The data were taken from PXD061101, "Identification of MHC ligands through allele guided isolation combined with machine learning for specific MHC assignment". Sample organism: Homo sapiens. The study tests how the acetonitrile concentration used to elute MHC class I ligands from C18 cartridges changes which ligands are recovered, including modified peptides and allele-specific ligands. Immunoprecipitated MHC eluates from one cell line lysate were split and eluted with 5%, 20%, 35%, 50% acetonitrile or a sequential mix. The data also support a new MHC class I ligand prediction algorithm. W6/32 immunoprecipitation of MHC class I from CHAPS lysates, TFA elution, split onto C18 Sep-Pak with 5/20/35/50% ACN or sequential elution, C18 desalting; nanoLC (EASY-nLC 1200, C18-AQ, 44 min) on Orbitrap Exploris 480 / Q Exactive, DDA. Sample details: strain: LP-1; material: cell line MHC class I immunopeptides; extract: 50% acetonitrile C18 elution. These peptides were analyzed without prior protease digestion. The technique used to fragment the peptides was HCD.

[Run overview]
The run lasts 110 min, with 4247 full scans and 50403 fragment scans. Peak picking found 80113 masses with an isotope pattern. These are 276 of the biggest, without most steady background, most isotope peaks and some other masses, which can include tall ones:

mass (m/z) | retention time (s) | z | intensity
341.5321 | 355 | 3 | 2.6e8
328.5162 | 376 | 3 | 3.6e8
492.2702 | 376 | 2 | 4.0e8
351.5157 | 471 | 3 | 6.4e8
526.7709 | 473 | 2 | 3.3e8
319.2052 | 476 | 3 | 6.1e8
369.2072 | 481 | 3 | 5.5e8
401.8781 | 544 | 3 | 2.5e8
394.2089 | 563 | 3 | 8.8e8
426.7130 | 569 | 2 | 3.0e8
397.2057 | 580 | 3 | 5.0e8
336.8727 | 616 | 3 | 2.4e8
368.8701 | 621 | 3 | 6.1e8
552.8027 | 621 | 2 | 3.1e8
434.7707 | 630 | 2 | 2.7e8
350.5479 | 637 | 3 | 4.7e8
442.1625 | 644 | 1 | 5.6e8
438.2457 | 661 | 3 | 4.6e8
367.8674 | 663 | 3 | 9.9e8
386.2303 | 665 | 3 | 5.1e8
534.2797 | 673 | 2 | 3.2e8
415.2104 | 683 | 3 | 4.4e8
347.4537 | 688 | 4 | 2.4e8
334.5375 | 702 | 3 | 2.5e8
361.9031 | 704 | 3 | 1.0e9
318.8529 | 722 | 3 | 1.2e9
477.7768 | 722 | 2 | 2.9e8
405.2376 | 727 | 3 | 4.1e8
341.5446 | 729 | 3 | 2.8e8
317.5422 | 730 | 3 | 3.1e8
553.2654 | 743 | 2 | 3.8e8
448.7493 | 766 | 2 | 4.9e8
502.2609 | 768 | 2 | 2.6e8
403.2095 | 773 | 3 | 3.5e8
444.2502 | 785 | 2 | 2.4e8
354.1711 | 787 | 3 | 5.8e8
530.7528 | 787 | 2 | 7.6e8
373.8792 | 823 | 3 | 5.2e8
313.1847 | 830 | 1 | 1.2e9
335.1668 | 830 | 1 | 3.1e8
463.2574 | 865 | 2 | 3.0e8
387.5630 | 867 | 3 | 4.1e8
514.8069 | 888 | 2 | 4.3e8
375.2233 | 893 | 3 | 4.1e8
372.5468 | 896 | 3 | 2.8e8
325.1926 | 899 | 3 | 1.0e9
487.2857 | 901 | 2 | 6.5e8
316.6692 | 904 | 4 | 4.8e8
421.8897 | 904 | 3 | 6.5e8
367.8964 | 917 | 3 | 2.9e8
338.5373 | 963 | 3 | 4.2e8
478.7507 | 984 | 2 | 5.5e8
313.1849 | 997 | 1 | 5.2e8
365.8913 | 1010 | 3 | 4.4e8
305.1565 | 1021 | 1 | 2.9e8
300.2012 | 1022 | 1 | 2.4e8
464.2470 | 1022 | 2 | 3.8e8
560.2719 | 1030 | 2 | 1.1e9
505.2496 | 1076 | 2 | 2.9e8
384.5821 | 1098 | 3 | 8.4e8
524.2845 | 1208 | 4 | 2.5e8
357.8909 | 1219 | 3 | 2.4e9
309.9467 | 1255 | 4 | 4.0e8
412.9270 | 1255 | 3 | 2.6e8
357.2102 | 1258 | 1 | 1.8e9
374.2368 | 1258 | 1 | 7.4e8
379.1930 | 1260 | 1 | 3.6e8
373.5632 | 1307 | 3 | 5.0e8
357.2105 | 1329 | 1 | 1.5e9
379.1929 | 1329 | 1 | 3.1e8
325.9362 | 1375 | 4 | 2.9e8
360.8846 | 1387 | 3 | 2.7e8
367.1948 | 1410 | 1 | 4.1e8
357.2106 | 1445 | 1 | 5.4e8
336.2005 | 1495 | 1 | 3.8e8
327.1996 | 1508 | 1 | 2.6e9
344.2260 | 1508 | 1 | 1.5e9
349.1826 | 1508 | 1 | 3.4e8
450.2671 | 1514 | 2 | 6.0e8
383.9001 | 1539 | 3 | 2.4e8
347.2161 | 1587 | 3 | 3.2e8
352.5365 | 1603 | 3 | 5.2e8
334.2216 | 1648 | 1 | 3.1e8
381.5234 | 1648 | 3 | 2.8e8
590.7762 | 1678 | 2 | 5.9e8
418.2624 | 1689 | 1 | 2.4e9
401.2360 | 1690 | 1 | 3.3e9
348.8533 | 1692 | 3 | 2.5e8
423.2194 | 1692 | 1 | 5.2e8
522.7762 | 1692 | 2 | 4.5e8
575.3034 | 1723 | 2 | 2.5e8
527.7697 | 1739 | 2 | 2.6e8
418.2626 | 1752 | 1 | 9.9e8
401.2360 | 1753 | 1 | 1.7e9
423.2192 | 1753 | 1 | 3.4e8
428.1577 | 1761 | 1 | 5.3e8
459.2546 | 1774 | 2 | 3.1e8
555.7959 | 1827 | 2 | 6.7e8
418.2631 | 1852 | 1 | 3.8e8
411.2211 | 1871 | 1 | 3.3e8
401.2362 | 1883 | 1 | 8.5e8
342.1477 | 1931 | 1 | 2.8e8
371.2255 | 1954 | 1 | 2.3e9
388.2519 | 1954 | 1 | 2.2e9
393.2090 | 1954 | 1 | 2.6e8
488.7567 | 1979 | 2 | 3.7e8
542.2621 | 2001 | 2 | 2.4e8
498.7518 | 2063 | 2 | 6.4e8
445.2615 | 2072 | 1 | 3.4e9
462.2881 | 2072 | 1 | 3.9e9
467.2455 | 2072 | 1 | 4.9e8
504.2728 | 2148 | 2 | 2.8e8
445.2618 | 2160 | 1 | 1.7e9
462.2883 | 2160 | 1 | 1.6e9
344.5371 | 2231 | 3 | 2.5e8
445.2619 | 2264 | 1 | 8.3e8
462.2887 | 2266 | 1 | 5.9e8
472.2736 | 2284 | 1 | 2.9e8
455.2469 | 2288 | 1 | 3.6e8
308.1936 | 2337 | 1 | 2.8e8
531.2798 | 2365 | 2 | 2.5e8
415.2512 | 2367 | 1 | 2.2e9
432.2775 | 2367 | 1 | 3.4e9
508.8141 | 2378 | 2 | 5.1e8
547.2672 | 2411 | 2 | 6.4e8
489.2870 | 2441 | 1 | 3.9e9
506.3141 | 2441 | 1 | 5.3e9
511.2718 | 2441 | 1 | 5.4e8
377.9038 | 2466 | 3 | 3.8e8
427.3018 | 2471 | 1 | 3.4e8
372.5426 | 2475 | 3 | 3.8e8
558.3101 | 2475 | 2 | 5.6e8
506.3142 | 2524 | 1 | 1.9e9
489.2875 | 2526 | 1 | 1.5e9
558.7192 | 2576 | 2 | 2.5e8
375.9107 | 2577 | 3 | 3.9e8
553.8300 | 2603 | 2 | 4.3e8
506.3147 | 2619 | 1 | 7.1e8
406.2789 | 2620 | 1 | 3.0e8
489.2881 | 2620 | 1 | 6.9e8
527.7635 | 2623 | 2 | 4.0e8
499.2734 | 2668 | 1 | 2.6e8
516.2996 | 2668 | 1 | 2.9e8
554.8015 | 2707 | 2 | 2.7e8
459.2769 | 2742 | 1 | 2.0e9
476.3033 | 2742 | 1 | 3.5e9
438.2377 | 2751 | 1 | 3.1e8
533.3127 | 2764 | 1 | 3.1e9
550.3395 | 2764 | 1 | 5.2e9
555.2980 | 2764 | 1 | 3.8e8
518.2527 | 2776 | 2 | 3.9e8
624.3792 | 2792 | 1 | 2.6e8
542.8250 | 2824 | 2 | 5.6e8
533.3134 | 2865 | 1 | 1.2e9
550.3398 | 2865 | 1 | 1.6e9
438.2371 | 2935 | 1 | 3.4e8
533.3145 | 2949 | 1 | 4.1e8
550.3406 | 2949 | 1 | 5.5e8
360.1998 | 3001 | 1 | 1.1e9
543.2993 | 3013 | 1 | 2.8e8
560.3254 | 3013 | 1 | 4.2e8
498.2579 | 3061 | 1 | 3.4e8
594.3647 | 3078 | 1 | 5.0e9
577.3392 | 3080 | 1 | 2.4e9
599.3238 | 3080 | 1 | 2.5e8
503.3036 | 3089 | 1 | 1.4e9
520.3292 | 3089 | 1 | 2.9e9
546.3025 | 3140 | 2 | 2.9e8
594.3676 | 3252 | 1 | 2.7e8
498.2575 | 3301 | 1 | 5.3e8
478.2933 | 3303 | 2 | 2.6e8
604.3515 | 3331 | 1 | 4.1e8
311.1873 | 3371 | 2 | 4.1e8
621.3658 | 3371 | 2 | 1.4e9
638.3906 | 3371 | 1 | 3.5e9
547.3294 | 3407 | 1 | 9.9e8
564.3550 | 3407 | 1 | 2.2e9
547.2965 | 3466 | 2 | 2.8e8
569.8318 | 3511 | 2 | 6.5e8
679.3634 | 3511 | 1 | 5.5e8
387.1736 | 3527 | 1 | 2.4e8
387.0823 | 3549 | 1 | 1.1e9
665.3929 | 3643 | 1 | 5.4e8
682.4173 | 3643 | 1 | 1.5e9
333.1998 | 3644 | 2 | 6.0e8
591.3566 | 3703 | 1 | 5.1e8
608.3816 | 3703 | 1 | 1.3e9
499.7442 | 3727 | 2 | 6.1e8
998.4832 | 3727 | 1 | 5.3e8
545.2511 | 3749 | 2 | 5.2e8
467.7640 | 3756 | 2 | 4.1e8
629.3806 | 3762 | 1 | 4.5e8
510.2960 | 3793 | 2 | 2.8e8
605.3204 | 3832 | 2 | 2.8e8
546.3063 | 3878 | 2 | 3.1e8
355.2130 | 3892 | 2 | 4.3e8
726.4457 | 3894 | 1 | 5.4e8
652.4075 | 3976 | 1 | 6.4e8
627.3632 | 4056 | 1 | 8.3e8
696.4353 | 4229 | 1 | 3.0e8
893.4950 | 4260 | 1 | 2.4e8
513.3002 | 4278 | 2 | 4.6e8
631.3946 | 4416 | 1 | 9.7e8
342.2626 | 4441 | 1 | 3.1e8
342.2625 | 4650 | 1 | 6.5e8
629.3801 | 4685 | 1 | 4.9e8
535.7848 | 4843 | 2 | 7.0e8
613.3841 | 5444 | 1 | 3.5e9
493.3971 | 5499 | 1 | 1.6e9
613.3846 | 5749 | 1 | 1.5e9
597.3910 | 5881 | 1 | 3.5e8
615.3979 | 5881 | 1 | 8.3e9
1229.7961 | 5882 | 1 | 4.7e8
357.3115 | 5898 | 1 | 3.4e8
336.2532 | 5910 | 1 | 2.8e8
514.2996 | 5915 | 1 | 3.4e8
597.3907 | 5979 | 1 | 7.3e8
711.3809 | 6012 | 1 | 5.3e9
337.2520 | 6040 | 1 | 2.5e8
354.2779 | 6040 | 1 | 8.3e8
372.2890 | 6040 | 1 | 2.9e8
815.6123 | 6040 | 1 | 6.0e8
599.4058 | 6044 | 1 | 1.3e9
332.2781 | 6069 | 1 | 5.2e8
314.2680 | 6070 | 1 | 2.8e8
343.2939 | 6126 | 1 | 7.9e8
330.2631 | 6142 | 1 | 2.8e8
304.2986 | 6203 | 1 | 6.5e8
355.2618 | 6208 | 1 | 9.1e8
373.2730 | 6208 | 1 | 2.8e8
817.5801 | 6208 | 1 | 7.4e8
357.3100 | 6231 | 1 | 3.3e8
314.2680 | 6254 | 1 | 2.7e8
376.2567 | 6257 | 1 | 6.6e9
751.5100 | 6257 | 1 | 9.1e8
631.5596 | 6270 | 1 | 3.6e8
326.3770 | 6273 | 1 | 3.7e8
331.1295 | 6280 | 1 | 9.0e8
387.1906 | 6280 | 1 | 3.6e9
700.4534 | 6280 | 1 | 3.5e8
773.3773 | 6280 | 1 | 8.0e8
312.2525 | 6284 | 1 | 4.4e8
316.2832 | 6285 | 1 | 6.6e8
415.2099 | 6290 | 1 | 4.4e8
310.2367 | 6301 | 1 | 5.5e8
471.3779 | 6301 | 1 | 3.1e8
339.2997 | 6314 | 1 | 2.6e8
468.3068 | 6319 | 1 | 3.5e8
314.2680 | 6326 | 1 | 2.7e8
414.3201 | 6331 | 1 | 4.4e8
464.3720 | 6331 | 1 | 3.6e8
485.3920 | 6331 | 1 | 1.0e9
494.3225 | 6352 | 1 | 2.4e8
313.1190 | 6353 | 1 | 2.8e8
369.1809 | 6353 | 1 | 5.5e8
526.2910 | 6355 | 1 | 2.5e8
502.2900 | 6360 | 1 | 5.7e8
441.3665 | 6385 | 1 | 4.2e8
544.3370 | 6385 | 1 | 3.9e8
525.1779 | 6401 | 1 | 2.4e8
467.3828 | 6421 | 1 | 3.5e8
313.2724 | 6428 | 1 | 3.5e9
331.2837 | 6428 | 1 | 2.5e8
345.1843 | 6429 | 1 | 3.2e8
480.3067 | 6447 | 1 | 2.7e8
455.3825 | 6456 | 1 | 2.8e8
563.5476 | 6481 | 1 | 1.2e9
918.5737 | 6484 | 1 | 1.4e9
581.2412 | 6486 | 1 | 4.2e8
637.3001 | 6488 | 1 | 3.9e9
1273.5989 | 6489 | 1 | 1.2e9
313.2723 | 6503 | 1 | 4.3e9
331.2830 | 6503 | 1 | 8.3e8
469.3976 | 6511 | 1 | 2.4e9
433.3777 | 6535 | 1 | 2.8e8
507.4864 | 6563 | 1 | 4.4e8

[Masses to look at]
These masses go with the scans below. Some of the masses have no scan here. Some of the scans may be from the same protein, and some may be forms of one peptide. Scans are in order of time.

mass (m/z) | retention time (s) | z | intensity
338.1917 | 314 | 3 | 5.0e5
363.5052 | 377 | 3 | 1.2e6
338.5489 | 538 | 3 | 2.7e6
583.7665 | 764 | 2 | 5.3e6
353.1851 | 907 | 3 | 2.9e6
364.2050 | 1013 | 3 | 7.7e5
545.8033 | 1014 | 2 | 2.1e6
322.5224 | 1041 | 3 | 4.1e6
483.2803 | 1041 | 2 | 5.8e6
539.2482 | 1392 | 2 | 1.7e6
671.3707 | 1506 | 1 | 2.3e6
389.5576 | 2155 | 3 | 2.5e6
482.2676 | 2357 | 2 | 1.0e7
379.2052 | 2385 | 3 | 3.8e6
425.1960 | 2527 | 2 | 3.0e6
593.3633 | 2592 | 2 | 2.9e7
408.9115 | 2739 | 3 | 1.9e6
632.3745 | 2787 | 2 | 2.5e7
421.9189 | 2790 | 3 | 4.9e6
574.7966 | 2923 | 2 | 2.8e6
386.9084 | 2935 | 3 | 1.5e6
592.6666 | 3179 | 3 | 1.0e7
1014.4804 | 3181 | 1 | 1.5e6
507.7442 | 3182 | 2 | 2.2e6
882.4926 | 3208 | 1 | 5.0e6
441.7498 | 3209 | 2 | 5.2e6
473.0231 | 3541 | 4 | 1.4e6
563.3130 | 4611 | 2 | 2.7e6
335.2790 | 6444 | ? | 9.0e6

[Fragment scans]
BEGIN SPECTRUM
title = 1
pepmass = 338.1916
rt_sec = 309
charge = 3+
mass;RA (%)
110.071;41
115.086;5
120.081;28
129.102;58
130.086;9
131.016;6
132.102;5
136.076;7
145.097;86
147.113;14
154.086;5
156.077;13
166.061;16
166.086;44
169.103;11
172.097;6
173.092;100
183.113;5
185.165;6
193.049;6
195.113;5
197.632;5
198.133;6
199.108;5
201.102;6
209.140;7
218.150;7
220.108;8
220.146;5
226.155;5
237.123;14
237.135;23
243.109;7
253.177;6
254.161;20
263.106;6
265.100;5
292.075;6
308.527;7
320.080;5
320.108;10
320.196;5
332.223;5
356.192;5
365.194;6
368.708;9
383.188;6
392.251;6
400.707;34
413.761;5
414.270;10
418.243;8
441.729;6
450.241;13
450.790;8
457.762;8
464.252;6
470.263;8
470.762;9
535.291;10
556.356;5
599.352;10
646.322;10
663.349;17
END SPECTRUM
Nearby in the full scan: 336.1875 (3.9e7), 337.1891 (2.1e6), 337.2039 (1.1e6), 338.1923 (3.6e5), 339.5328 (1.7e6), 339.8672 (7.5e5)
Likeliest peptide: IVHQAGM(ox)LK [99%]
From: Actin-related protein 2/3 complex subunit 2 (ARPC2, O15144)
Peaks accounted for:
147.113 y1
464.252 y4
535.291 y5
663.349 y6
400.707 y7²⁺
450.241 y8²⁺
129.102 y1-H2O
130.086 y1-NH3
599.352 y6-CH4SO
646.322 y6-NH3
368.708 y7-CH4SO²⁺
418.243 y8-CH4SO²⁺
441.729 y8-NH3²⁺
185.165 a2
110.071 H immonium

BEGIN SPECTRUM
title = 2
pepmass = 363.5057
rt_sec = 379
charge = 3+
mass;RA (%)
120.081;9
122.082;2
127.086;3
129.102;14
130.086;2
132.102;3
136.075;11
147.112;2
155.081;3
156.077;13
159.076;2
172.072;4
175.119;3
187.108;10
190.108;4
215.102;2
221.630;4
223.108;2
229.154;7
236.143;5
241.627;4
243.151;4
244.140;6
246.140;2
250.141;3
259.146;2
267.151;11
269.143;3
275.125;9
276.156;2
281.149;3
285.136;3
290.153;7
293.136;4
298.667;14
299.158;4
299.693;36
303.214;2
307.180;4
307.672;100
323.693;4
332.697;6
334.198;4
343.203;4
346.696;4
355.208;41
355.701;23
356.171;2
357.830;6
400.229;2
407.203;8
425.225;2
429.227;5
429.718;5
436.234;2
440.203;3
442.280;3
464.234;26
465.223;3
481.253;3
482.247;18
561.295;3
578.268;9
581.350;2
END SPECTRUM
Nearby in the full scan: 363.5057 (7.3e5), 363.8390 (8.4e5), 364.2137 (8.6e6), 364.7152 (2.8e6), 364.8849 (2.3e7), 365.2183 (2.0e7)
Likeliest peptide: RSYGNAFHH [99%]
From: Forkhead box protein N2 (FOXN2, P32314)
Peaks accounted for:
156.077 y1
293.136 y2
440.203 y3
244.140 b2
407.203 b3
578.268 b5
275.125 y2-H2O
357.830 prec-NH3³⁺
120.081 F immonium
136.075 Y immonium

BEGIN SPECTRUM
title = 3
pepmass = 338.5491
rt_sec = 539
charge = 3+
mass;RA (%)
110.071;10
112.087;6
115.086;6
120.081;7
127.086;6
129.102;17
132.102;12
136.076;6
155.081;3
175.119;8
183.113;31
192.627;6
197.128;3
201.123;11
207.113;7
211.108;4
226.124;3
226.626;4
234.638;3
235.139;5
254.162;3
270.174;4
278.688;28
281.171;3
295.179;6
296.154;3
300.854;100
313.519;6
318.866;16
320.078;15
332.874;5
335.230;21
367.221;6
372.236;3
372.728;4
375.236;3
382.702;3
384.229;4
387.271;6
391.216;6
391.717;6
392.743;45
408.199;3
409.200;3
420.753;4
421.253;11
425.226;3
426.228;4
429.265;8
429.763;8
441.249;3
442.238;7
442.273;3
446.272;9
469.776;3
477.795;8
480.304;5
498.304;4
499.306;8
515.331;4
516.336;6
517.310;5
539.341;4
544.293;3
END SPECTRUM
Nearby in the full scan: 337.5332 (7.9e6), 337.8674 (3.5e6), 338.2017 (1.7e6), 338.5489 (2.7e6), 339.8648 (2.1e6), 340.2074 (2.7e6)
Likeliest peptide: not identified

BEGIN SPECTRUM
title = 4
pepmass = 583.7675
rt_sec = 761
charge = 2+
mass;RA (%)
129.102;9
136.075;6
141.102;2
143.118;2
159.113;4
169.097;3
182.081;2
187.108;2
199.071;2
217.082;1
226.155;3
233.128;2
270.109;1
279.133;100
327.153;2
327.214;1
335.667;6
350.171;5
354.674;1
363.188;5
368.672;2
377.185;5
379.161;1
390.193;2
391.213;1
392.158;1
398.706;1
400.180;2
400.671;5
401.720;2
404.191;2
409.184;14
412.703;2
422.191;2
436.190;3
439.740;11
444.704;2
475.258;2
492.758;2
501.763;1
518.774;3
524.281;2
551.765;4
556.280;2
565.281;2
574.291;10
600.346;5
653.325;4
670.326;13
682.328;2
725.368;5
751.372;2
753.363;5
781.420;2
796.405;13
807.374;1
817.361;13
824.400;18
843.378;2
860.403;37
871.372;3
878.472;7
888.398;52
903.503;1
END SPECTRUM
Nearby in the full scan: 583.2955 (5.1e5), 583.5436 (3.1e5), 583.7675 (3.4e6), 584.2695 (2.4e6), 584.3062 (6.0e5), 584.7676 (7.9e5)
Likeliest peptide: AVRDNNM(ox)APY [99%]
From: 26S proteasome non-ATPase regulatory subunit 6 (PSMD6, Q15008)
Peaks accounted for:
182.081 y1
279.133 y2
350.171 y3
327.214 b3
556.280 b5
670.326 b6
335.667 b6²⁺
817.361 b7
409.184 b7²⁺
888.398 b8
444.704 b8²⁺
327.153 b6-NH3²⁺
753.363 b7-CH4SO
400.180 b7-H2O²⁺
400.671 b7-NH3²⁺
824.400 b8-CH4SO
871.372 b8-NH3
436.190 b8-NH3²⁺
143.118 a2
860.403 a8
551.765 prec-CH4SO²⁺
141.102 internal AP-CO
169.097 internal AP
136.075 Y immonium

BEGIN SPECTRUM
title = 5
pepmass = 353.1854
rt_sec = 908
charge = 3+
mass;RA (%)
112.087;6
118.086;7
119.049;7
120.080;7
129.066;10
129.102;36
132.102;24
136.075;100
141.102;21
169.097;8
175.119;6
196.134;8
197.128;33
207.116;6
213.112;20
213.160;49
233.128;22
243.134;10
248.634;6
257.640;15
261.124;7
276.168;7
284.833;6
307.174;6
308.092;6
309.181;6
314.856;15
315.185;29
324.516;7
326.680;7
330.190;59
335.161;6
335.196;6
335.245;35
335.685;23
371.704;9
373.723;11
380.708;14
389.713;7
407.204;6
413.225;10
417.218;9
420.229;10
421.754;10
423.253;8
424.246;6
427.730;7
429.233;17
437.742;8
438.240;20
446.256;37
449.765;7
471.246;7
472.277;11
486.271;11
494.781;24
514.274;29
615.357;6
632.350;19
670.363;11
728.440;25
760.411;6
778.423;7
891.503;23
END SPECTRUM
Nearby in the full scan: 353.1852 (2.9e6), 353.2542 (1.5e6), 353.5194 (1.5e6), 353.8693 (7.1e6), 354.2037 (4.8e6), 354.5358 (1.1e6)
Likeliest peptide: unknown

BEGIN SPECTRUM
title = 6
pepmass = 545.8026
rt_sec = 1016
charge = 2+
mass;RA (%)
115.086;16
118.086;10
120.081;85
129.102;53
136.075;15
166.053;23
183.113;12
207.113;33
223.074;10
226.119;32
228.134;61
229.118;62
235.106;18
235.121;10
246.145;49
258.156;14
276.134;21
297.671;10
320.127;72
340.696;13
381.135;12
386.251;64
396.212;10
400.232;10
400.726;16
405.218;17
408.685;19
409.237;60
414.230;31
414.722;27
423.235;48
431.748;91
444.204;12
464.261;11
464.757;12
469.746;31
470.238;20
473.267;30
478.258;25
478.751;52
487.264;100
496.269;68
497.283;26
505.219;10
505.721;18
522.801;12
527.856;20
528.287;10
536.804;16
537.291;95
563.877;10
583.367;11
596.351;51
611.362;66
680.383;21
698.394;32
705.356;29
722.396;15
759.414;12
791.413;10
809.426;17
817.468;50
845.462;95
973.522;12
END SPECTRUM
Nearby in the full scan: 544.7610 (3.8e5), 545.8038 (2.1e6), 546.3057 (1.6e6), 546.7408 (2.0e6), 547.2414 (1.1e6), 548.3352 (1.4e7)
Likeliest peptide: RTKPQSFQV [99%]
From: Symplekin (SYMPK, Q92797)
Peaks accounted for:
118.086 y1
246.145 y2
705.356 y6
258.156 b2
386.251 b3
611.362 b5
698.394 b6
845.462 b7
423.235 b7²⁺
973.522 b8
487.264 b8²⁺
228.134 y2-H2O
229.118 y2-NH3
297.671 b5-NH3²⁺
680.383 b6-H2O
340.696 b6-H2O²⁺
414.230 b7-H2O²⁺
414.722 b7-NH3²⁺
478.258 b8-H2O²⁺
478.751 b8-NH3²⁺
583.367 a5
817.468 a7
536.804 prec-H2O²⁺
537.291 prec-NH3²⁺
207.113 internal SF-CO
226.119 internal PQ
235.106 internal SF
276.134 internal FQ
120.081 F immonium

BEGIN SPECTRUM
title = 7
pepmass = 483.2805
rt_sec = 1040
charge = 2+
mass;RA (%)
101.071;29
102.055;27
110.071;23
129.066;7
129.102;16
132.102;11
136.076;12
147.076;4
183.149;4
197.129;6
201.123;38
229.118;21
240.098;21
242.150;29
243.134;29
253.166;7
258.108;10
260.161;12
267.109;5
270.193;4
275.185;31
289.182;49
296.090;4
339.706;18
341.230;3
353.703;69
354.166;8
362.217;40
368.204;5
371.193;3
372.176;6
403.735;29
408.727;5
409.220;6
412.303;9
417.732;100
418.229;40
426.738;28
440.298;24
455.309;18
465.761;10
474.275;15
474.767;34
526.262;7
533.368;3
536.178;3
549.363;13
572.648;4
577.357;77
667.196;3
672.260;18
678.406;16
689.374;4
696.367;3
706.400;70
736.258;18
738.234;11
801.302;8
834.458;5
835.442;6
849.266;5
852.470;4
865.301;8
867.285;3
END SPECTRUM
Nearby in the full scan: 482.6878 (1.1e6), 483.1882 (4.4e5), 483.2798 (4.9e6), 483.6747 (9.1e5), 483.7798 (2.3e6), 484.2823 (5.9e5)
Likeliest peptide: LRAVHEQL [99%]
From: Bromodomain-containing protein 2 (BRD2, P25440)
Peaks accounted for:
132.102 y1
260.161 y2
526.262 y4
696.367 y6
852.470 y7
426.738 y7²⁺
270.193 b2
341.230 b3
440.298 b4
577.357 b5
289.182 b5²⁺
706.400 b6
353.703 b6²⁺
834.458 b7
417.732 b7²⁺
242.150 y2-H2O
243.134 y2-NH3
371.193 y3-H2O
372.176 y3-NH3
835.442 y7-NH3
418.229 y7-NH3²⁺
253.166 b2-NH3
689.374 b6-NH3
408.727 b7-H2O²⁺
409.220 b7-NH3²⁺
412.303 a4
549.363 a5
678.406 a6
474.275 prec-H2O²⁺
474.767 prec-NH3²⁺
240.098 internal EQ-H2O
258.108 internal EQ
267.109 internal HE
101.071 Q immonium
102.055 E immonium
110.071 H immonium

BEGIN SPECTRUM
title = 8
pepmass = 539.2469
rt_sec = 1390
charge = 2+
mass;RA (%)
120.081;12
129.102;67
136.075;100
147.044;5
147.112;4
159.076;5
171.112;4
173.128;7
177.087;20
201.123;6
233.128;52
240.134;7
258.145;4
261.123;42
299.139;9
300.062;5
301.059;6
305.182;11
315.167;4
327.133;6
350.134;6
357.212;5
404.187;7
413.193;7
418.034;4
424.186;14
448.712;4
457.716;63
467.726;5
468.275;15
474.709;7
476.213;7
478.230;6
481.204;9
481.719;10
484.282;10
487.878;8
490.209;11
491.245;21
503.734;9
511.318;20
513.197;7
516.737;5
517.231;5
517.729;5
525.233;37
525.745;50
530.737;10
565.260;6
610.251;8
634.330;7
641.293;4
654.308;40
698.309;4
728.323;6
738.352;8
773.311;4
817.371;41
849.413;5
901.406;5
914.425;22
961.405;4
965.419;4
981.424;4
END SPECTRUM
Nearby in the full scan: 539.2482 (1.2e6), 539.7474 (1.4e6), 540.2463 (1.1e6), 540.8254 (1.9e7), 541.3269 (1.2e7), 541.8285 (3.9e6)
Likeliest peptide: YPYYGEKSA [99%]
From: Neurogenic locus notch homolog protein 2 (NOTCH2, Q04721)
Peaks accounted for:
177.087 y2
305.182 y3
491.245 y5
654.308 y6
817.371 y7
914.425 y8
457.716 y8²⁺
261.123 b2
424.186 b3
773.311 b6
901.406 b7
159.076 y2-H2O
448.712 y8-H2O²⁺
233.128 a2
530.737 prec-NH3²⁺
240.134 internal EK-H2O
258.145 internal EK
299.139 internal YY-CO
315.167 internal GEK
327.133 internal YY
350.134 internal YGE
478.230 internal YGEK
481.204 internal PYYG
513.197 internal YYGE
610.251 internal PYYGE
136.075 Y immonium

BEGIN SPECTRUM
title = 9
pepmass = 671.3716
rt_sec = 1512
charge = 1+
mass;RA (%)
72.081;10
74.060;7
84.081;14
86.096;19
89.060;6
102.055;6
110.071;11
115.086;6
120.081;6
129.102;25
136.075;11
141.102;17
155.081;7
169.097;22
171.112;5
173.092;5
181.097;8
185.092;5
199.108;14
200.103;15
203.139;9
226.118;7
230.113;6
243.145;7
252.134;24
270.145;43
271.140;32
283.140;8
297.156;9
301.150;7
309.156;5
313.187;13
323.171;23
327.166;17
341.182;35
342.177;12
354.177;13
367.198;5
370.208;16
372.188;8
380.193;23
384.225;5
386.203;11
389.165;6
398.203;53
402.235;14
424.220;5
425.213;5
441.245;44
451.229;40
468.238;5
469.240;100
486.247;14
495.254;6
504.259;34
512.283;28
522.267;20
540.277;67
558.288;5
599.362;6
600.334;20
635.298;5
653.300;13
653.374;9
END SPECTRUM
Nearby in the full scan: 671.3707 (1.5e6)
Likeliest peptide: APTAGAAL [99%]
From: Angiopoietin-related protein 4 (ANGPTL4, Q9BY76)
Peaks accounted for:
203.139 y2
402.235 y5
600.334 y7
169.097 b2
270.145 b3
341.182 b4
398.203 b5
469.240 b6
540.277 b7
313.187 y4-H2O
323.171 b4-H2O
380.193 b5-H2O
451.229 b6-H2O
522.267 b7-H2O
141.102 a2
370.208 a5
441.245 a6
512.283 a7
155.081 internal TA-H2O
171.112 internal PT-CO
173.092 internal TA
181.097 internal PT-H2O
199.108 internal PT
200.103 internal AGA
230.113 internal TAG
271.140 internal AGAA
301.150 internal TAGA
327.166 internal PTAG
74.060 T immonium
86.096 L/I immonium

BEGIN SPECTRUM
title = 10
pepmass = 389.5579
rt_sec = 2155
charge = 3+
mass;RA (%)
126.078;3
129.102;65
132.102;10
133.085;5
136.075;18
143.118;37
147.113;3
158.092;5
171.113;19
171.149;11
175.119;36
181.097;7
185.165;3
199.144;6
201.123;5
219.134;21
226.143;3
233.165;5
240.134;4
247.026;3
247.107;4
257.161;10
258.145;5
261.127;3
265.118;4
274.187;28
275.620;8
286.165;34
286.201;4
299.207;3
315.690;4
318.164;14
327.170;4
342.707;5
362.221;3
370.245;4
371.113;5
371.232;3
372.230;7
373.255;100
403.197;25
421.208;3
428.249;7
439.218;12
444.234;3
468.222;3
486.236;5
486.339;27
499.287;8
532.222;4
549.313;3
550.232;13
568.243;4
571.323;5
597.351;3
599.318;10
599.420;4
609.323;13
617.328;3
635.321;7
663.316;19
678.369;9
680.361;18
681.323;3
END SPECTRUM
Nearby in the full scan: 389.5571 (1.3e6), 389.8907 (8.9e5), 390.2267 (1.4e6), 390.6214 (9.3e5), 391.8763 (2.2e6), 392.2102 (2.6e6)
Likeliest peptide: EYKM(ox)ILVVR [98%]
From: Peptidyl-tRNA hydrolase 2, mitochondrial (PTRH2, Q9Y3E5)
Peaks accounted for:
175.119 y1
274.187 y2
373.255 y3
486.339 y4
599.420 y5
421.208 b3
568.243 b4
681.323 b5
158.092 y1-NH3
257.161 y2-NH3
403.197 b3-H2O
550.232 b4-H2O
275.620 b4-H2O²⁺
617.328 b5-CH4SO
663.316 b5-H2O
265.118 a2
171.149 internal VV-CO
199.144 internal VV
261.127 internal M(ox)I
136.075 Y immonium

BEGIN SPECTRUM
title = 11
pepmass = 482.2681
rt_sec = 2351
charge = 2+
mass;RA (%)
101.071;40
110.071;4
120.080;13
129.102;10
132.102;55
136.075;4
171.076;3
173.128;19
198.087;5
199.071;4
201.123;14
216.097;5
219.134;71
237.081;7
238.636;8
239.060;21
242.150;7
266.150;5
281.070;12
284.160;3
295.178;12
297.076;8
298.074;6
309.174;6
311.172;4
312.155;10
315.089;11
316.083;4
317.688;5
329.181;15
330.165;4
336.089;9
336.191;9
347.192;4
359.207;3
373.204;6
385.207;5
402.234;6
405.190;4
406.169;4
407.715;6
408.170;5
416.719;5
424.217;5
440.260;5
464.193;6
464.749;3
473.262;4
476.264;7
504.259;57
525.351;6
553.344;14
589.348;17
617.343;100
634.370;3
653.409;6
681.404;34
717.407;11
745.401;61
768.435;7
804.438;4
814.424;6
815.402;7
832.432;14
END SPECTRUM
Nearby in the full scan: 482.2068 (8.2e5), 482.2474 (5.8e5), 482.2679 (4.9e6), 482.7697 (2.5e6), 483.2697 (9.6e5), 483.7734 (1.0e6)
Likeliest peptide: M(ox)RTVIQSL [98%]
From: Symplekin (SYMPK, Q92797)
Peaks accounted for:
132.102 y1
219.134 y2
347.192 y3
405.190 b3
504.259 b4
617.343 b5
309.174 b5²⁺
745.401 b6
373.204 b6²⁺
832.432 b7
416.719 b7²⁺
201.123 y2-H2O
329.181 y3-H2O
330.165 y3-NH3
440.260 b4-CH4SO
553.344 b5-CH4SO
681.404 b6-CH4SO
768.435 b7-CH4SO
814.424 b7-H2O
815.402 b7-NH3
407.715 b7-H2O²⁺
476.264 a4
589.348 a5
717.407 a6
804.438 a7
473.262 prec-H2O²⁺
198.087 internal QS-H2O
216.097 internal QS
242.150 internal IQ
101.071 Q immonium

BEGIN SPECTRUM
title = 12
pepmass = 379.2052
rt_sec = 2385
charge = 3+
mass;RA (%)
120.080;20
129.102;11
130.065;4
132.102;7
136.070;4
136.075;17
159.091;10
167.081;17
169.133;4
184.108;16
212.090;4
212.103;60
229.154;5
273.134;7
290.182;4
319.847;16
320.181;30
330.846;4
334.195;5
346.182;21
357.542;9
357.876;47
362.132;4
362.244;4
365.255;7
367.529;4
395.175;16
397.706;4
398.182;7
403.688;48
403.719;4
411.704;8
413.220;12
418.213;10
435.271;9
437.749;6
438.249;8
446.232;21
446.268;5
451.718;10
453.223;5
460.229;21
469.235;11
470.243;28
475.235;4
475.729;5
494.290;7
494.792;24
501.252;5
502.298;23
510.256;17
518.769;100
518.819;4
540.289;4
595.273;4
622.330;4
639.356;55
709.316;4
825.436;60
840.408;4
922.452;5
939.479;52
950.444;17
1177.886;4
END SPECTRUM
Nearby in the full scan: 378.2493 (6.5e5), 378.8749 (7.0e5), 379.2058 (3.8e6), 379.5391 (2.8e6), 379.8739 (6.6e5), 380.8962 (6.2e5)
Likeliest peptide: VPNWHRDLV [99%]
From: GTP-binding nuclear protein Ran (RAN, P62826)
Peaks accounted for:
502.298 y4
639.356 y5
320.181 y5²⁺
825.436 y6
413.220 y6²⁺
939.479 y7
470.243 y7²⁺
518.769 y8²⁺
346.182 y8³⁺
453.223 b7²⁺
622.330 y5-NH3
922.452 y7-NH3
510.256 y8-NH3²⁺
501.252 b8-NH3²⁺
169.133 a2
184.108 internal PN-CO
212.103 internal PN
398.182 internal PNW
595.273 internal WHRD
159.091 W immonium

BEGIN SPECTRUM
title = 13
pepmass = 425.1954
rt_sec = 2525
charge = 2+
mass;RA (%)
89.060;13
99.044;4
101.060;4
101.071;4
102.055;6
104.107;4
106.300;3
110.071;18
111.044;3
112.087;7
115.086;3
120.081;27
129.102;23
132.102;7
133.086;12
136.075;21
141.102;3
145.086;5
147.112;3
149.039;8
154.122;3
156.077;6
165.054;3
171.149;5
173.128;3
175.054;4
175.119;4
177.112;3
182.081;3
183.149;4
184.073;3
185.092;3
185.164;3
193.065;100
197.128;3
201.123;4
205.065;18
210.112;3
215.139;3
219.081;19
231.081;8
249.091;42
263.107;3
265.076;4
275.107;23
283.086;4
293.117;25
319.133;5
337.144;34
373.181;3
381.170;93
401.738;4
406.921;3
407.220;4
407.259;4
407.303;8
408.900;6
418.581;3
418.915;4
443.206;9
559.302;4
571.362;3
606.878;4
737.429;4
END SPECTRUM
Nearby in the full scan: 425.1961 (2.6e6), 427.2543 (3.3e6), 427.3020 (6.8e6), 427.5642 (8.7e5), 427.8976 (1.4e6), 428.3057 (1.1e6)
Likeliest peptide: unidentified

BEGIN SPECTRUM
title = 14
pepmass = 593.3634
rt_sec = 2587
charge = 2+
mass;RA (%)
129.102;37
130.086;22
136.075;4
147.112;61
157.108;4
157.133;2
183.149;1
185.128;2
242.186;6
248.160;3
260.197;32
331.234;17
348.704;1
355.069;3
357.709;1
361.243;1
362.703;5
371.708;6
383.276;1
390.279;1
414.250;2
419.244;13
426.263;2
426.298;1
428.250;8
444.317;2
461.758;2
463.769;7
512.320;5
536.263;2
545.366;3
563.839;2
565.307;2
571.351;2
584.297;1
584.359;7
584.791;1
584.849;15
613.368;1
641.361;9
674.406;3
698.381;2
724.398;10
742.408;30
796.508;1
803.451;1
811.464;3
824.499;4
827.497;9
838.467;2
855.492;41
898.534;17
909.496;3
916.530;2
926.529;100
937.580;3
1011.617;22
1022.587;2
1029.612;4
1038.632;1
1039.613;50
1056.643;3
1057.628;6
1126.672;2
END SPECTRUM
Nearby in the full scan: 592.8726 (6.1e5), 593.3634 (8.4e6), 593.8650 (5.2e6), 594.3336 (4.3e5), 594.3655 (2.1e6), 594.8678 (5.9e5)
Likeliest peptide: RIIEETLALK [99%]
From: Actin-related protein 2/3 complex subunit 2 (ARPC2, O15144)
Peaks accounted for:
147.112 y1
260.197 y2
331.234 y3
444.317 y4
545.366 y5
674.406 y6
803.451 y7
916.530 y8
1029.612 y9
383.276 b3
512.320 b4
641.361 b5
742.408 b6
371.708 b6²⁺
855.492 b7
428.250 b7²⁺
926.529 b8
463.769 b8²⁺
1039.613 b9
129.102 y1-H2O
130.086 y1-NH3
242.186 y2-H2O
724.398 b6-H2O
362.703 b6-H2O²⁺
838.467 b7-NH3
419.244 b7-H2O²⁺
909.496 b8-NH3
1022.587 b9-NH3
613.368 a5
827.497 a7
898.534 a8
1011.617 a9
584.359 prec-H2O²⁺
584.849 prec-NH3²⁺
157.133 internal LA-CO
185.128 internal LA

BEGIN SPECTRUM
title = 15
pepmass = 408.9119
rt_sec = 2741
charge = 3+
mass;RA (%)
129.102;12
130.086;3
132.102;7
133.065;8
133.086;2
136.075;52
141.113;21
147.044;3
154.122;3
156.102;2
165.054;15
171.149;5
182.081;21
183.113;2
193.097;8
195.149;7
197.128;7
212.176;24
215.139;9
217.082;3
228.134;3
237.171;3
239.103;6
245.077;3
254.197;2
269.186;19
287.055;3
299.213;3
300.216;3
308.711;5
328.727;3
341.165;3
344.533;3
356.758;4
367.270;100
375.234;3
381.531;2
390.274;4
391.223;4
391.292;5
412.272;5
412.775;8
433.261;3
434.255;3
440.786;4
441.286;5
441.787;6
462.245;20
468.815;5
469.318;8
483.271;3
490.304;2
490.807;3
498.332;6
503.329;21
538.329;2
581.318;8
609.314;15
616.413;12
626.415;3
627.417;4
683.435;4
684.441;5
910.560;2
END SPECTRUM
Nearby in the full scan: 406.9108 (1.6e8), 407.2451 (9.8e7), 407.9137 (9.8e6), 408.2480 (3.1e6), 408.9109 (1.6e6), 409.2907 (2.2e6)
Likeliest peptide: RTFGFLSRLK [90%]
From: Transmembrane protein 186 (TMEM186, Q96B77)
Peaks accounted for:
503.329 y4
616.413 y5
308.711 y5²⁺
462.245 b4
609.314 b5
483.271 b8²⁺
129.102 y1-H2O
130.086 y1-NH3
581.318 a5

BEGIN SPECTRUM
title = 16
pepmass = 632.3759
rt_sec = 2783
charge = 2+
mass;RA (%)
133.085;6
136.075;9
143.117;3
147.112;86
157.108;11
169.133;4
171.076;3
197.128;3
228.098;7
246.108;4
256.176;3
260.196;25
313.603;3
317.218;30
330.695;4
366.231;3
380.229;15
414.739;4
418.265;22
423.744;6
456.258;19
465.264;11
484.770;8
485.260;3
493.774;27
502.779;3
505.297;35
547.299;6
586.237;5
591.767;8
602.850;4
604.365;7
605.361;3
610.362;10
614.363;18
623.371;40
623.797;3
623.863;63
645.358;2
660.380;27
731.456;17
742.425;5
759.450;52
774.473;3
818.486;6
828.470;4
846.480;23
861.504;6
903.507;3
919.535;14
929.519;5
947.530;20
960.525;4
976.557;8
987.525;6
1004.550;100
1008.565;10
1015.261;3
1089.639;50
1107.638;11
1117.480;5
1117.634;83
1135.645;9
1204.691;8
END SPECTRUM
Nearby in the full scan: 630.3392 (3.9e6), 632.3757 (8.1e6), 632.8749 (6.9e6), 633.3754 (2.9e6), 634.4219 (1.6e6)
Likeliest peptide: RVFSGLVSTGLK [99%]
From: Elongation factor 2 (EEF2, P13639)
Peaks accounted for:
147.112 y1
260.196 y2
317.218 y3
418.265 y4
505.297 y5
604.365 y6
774.473 y8
861.504 y9
1008.565 y10
1107.638 y11
256.176 b2
547.299 b5
660.380 b6
330.695 b6²⁺
759.450 b7
380.229 b7²⁺
846.480 b8
423.744 b8²⁺
947.530 b9
1004.550 b10
502.779 b10²⁺
1117.634 b11
742.425 b7-NH3
828.470 b8-H2O
414.739 b8-H2O²⁺
929.519 b9-H2O
465.264 b9-H2O²⁺
987.525 b10-NH3
493.774 b10-H2O²⁺
731.456 a7
818.486 a8
919.535 a9
976.557 a10
1089.639 a11
623.371 prec-H2O²⁺
623.863 prec-NH3²⁺
228.098 internal STG-H2O
246.108 internal STG

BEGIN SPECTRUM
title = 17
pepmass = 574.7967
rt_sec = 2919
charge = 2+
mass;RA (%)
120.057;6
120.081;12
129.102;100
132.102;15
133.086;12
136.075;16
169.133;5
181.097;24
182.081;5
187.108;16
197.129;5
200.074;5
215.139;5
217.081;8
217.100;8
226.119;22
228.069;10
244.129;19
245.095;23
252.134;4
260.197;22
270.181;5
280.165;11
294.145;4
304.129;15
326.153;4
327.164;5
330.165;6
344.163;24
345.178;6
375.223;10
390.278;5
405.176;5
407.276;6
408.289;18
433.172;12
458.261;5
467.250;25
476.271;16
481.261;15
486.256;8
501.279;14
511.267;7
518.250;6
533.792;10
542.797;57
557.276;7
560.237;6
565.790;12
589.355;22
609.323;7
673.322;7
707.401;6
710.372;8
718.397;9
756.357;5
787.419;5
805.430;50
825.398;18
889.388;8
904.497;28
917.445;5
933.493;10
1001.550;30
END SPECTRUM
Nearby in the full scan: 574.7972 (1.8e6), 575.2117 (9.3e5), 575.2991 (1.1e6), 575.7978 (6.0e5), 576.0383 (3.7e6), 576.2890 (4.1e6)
Likeliest peptide: M(ox)PVSELTDKL [99%]
From: ADP-ribosylation factor 5 (ARF5, P84085)
Peaks accounted for:
132.102 y1
260.197 y2
375.223 y3
476.271 y4
589.355 y5
718.397 y6
805.430 y7
904.497 y8
1001.550 y9
501.279 y9²⁺
245.095 b2
344.163 b3
560.237 b5
673.322 b6
889.388 b8
458.261 y4-H2O
787.419 y7-H2O
181.097 b2-CH4SO
280.165 b3-CH4SO
326.153 b3-H2O
609.323 b6-CH4SO
710.372 b7-CH4SO
756.357 b7-H2O
825.398 b8-CH4SO
217.100 a2
542.797 prec-CH4SO²⁺
565.790 prec-H2O²⁺
327.164 internal TDK-H2O
330.165 internal SEL
345.178 internal TDK

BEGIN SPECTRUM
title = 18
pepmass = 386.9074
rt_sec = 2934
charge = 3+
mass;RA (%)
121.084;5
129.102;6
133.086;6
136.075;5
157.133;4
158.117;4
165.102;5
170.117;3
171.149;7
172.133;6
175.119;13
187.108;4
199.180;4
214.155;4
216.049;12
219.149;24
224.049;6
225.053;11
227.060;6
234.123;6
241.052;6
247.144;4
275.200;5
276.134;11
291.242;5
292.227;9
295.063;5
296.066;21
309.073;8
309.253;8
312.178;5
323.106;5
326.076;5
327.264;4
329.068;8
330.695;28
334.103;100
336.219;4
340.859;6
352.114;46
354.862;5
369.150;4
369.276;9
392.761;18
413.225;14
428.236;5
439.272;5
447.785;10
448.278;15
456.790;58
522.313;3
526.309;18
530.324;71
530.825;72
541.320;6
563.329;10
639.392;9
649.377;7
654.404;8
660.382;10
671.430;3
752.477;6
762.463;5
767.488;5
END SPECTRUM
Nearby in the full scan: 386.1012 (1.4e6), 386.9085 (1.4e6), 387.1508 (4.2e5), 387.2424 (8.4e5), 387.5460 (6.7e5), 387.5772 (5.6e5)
Likeliest peptide: VFQILIRNR [99%]
From: Neurogenic locus notch homolog protein 2 (NOTCH2, Q04721) (or a close relative)
Peaks accounted for:
175.119 y1
671.430 y5
336.219 y5²⁺
392.761 y6²⁺
456.790 y7²⁺
530.324 y8²⁺
247.144 b2
428.236 y3-NH3
541.320 y4-NH3
654.404 y5-NH3
767.488 y6-NH3
448.278 y7-NH3²⁺
219.149 a2
530.825 y8²⁺ isotope

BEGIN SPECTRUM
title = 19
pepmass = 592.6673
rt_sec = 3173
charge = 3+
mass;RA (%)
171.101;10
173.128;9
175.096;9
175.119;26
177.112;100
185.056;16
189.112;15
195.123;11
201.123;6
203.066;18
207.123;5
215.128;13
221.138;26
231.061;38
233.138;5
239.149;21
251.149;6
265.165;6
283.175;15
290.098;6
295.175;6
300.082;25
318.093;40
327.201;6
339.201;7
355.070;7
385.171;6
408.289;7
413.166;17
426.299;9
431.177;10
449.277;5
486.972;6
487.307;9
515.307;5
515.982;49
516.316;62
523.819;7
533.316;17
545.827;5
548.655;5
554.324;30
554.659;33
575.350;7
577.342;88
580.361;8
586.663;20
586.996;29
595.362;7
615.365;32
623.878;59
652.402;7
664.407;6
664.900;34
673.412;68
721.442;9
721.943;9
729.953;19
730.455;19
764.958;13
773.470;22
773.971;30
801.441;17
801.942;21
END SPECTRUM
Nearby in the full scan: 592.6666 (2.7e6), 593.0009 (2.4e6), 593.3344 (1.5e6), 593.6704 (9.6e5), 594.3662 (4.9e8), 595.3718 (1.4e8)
Likeliest peptide: DDSLVSIFGNRRLKR [99%]
From: Peroxiredoxin-5, mitochondrial (PRDX5, P30044)
Peaks accounted for:
175.119 y1
523.819 y8²⁺
580.361 y9²⁺
623.878 y10²⁺
673.412 y11²⁺
729.953 y12²⁺
486.972 y12³⁺
773.470 y13²⁺
515.982 y13³⁺
554.324 y14³⁺
231.061 b2
318.093 b3
431.177 b4
801.441 b14²⁺
515.307 y8-NH3²⁺
615.365 y10-NH3²⁺
664.407 y11-H2O²⁺
664.900 y11-NH3²⁺
721.442 y12-NH3²⁺
764.958 y13-NH3²⁺
300.082 b3-H2O
413.166 b4-H2O
203.066 a2
290.098 a3
586.663 prec-H2O³⁺
586.996 prec-NH3³⁺
173.128 internal SL-CO
201.123 internal SL
487.307 y12³⁺ isotope
516.316 y13³⁺ isotope
554.659 y14³⁺ isotope
721.943 y12-NH3²⁺ isotope
730.455 y12²⁺ isotope
773.971 y13²⁺ isotope
801.942 b14²⁺ isotope

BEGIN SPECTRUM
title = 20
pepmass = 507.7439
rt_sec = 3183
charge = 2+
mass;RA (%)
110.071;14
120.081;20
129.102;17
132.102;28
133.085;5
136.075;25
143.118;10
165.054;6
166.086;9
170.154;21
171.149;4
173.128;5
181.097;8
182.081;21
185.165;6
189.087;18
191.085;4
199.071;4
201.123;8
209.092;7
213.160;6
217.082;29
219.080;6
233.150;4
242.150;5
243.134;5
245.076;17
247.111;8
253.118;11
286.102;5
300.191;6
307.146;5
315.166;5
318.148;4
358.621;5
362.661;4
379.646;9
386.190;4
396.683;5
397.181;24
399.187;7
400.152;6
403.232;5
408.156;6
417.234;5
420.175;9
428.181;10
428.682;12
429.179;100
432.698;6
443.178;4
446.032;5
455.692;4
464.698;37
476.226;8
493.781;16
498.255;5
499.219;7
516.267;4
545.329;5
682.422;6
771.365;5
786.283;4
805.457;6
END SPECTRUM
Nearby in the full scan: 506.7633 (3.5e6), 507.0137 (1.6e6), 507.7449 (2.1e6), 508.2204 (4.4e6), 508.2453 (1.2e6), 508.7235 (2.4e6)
Likeliest peptide: SESLVVM(ox)AY [99%]
From: Metaxin-3 (MTX3, Q5HYI7)
Peaks accounted for:
182.081 y1
253.118 y2
400.152 y3
499.219 y4
217.082 b2
516.267 b5
199.071 b2-H2O
286.102 b3-H2O
399.187 b4-H2O
498.255 b5-H2O
189.087 a2
300.191 internal SLV
318.148 internal VM(ox)A
136.075 Y immonium

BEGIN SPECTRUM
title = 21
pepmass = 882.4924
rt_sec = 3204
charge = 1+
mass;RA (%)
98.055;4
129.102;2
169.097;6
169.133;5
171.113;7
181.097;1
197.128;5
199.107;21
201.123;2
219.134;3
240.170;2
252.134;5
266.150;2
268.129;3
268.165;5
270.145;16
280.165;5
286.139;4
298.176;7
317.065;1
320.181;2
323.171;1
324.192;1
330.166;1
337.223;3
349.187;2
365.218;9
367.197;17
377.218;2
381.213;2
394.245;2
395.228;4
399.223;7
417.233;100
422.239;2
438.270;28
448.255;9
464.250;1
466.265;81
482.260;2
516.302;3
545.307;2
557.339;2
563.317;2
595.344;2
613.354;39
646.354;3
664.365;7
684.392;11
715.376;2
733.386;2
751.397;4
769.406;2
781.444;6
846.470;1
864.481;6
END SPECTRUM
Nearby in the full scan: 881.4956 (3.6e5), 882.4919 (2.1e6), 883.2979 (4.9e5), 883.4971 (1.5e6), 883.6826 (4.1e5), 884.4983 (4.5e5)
Likeliest peptide: TPAPVPTSL [99%]
From: Splicing factor, arginine/serine-rich 19 (SCAF1, Q9H7N4)
Peaks accounted for:
219.134 y2
320.181 y3
417.233 y4
516.302 y5
613.354 y6
684.392 y7
781.444 y8
199.107 b2
270.145 b3
367.197 b4
466.265 b5
563.317 b6
664.365 b7
751.397 b8
201.123 y2-H2O
399.223 y4-H2O
595.344 y6-H2O
349.187 b4-H2O
448.255 b5-H2O
545.307 b6-H2O
646.354 b7-H2O
733.386 b8-H2O
171.113 a2
438.270 a5
864.481 prec-H2O
169.097 internal PA
169.133 internal PV-CO
197.128 internal PV
266.150 internal PAP
268.129 internal PTS-H2O
268.165 internal APV
280.165 internal VPT-H2O
286.139 internal PTS
298.176 internal VPT
365.218 internal PAPV
395.228 internal PVPT
482.260 internal PVPTS

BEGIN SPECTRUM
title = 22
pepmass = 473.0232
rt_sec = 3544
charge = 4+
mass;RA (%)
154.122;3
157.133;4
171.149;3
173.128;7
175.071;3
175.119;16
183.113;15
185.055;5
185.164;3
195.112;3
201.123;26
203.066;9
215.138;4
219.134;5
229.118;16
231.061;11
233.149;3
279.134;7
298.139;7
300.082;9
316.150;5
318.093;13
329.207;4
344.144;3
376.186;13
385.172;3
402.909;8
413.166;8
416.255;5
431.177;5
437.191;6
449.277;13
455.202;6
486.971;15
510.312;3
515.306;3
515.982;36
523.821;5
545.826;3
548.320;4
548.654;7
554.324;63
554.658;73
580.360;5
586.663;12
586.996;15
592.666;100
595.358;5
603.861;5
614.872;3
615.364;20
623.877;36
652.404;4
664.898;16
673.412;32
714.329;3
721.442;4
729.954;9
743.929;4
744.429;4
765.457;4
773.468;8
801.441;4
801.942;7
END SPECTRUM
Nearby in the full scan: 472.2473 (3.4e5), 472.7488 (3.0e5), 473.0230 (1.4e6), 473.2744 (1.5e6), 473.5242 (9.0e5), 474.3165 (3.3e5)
Relative to scan 19, this peptide measures about 113.08 Da heavier. Shared peaks include scan 19's y9²⁺, y10²⁺, y11²⁺, y12²⁺, y12³⁺, y13²⁺, y13³⁺ and y14³⁺. Moved by the same mass: that scan's b2 to 344.144 (b3 here), b3 to 431.177 (b4 here).
Likeliest peptide: LDDSLVSIFGNRRLKR [99%]
From: Peroxiredoxin-5, mitochondrial (PRDX5, P30044)
Peaks accounted for:
175.119 y1
523.821 y8²⁺
580.360 y9²⁺
623.877 y10²⁺
416.255 y10³⁺
673.412 y11²⁺
449.277 y11³⁺
729.954 y12²⁺
486.971 y12³⁺
773.468 y13²⁺
515.982 y13³⁺
554.324 y14³⁺
592.666 y15³⁺
229.118 b2
344.144 b3
431.177 b4
515.306 y8-NH3²⁺
614.872 y10-H2O²⁺
615.364 y10-NH3²⁺
664.898 y11-NH3²⁺
721.442 y12-NH3²⁺
413.166 b4-H2O
201.123 a2
316.150 a3
175.071 internal DS-CO
185.055 internal DS-H2O
203.066 internal DS
231.061 internal DD
300.082 internal DDS-H2O
318.093 internal DDS
554.658 y14³⁺ isotope

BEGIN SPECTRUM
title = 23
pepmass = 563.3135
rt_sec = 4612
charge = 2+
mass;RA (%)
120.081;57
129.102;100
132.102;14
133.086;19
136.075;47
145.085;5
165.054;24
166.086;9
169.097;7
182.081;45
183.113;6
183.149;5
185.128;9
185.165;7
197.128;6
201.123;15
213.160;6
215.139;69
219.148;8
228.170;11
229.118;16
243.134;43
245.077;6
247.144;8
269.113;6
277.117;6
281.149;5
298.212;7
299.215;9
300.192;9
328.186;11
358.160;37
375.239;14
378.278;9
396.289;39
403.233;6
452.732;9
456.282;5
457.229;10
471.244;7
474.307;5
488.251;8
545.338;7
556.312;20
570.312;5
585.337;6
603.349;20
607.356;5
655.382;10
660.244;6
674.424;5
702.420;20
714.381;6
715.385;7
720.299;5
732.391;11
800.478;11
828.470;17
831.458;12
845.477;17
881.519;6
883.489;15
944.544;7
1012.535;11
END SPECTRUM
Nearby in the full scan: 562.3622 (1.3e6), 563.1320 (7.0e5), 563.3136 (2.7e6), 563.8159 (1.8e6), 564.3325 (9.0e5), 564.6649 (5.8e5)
Likeliest peptide: IEDLVKFVY [99%]
From: Kelch-like protein 8 (KLHL8, Q9P2G9)
Peaks accounted for:
182.081 y1
281.149 y2
556.312 y4
655.382 y5
883.489 y7
1012.535 y8
243.134 b2
358.160 b3
471.244 b4
570.312 b5
845.477 b7
944.544 b8
215.139 a2
185.165 internal LV-CO
201.123 internal DL-CO
213.160 internal LV
219.148 internal FV-CO
228.170 internal VK
229.118 internal DL
245.077 internal ED
247.144 internal FV
328.186 internal DLV
375.239 internal VKF
456.282 internal DLVK
457.229 internal EDLV
474.307 internal VKFV
120.081 F immonium
136.075 Y immonium

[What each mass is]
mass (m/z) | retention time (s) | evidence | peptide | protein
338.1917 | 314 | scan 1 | IVHQAGM(ox)LK | ARPC2
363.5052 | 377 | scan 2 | RSYGNAFHH | FOXN2
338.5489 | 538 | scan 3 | not assigned | -
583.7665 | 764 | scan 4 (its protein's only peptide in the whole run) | AVRDNNM(ox)APY | PSMD6 (rests on one peptide)
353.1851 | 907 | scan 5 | not assigned | -
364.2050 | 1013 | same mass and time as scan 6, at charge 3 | RTKPQSFQV | SYMPK
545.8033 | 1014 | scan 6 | RTKPQSFQV | SYMPK
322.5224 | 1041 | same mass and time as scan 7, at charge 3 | LRAVHEQL | BRD2
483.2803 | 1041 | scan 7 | LRAVHEQL | BRD2
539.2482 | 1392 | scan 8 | YPYYGEKSA | NOTCH2
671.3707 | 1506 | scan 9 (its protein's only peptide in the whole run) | APTAGAAL | ANGPTL4 (rests on one peptide)
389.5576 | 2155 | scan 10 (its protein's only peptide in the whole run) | EYKM(ox)ILVVR | PTRH2 (rests on one peptide)
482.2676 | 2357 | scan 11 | M(ox)RTVIQSL | SYMPK
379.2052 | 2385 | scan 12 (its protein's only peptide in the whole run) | VPNWHRDLV | RAN (rests on one peptide)
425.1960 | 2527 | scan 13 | not assigned | -
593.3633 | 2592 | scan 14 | RIIEETLALK | ARPC2
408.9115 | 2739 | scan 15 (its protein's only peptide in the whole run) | RTFGFLSRLK | TMEM186 (rests on one peptide)
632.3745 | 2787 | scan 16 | RVFSGLVSTGLK | EEF2
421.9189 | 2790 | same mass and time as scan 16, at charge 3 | RVFSGLVSTGLK | EEF2
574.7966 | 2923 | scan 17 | M(ox)PVSELTDKL | ARF5
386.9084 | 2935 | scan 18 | VFQILIRNR | NOTCH2 (or a close relative)
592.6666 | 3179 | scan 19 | DDSLVSIFGNRRLKR | PRDX5
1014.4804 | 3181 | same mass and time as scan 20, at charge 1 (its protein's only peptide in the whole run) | SESLVVM(ox)AY | MTX3 (rests on one peptide)
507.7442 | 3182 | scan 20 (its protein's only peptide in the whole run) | SESLVVM(ox)AY | MTX3 (rests on one peptide)
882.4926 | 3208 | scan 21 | TPAPVPTSL | SCAF1
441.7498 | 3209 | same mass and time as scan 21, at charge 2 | TPAPVPTSL | SCAF1
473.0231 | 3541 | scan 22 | LDDSLVSIFGNRRLKR | PRDX5
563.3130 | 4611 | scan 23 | IEDLVKFVY | KLHL8
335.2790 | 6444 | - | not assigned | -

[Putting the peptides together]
- Scans 1 and 14: 2 peptides of Actin-related protein 2/3 complex subunit 2 (ARPC2, O15144). These scans cover residues 9-18 and 109-117 of its 300 residues.
- Scans 6 and 11: 2 peptides of Symplekin (SYMPK, Q92797). These scans cover residues 999-1006 and 1044-1052 of its 1274 residues.
- Scans 8 and 18: 2 peptides of Neurogenic locus notch homolog protein 2 (NOTCH2, Q04721). These scans cover residues 1590-1598 and 1925-1933 of its 2471 residues. 1 of the peptides could also come from a close relative.
- Scans 19 and 22: 2 peptides of Peroxiredoxin-5, mitochondrial (PRDX5, P30044). These scans cover residues 165-180 of its 214 residues.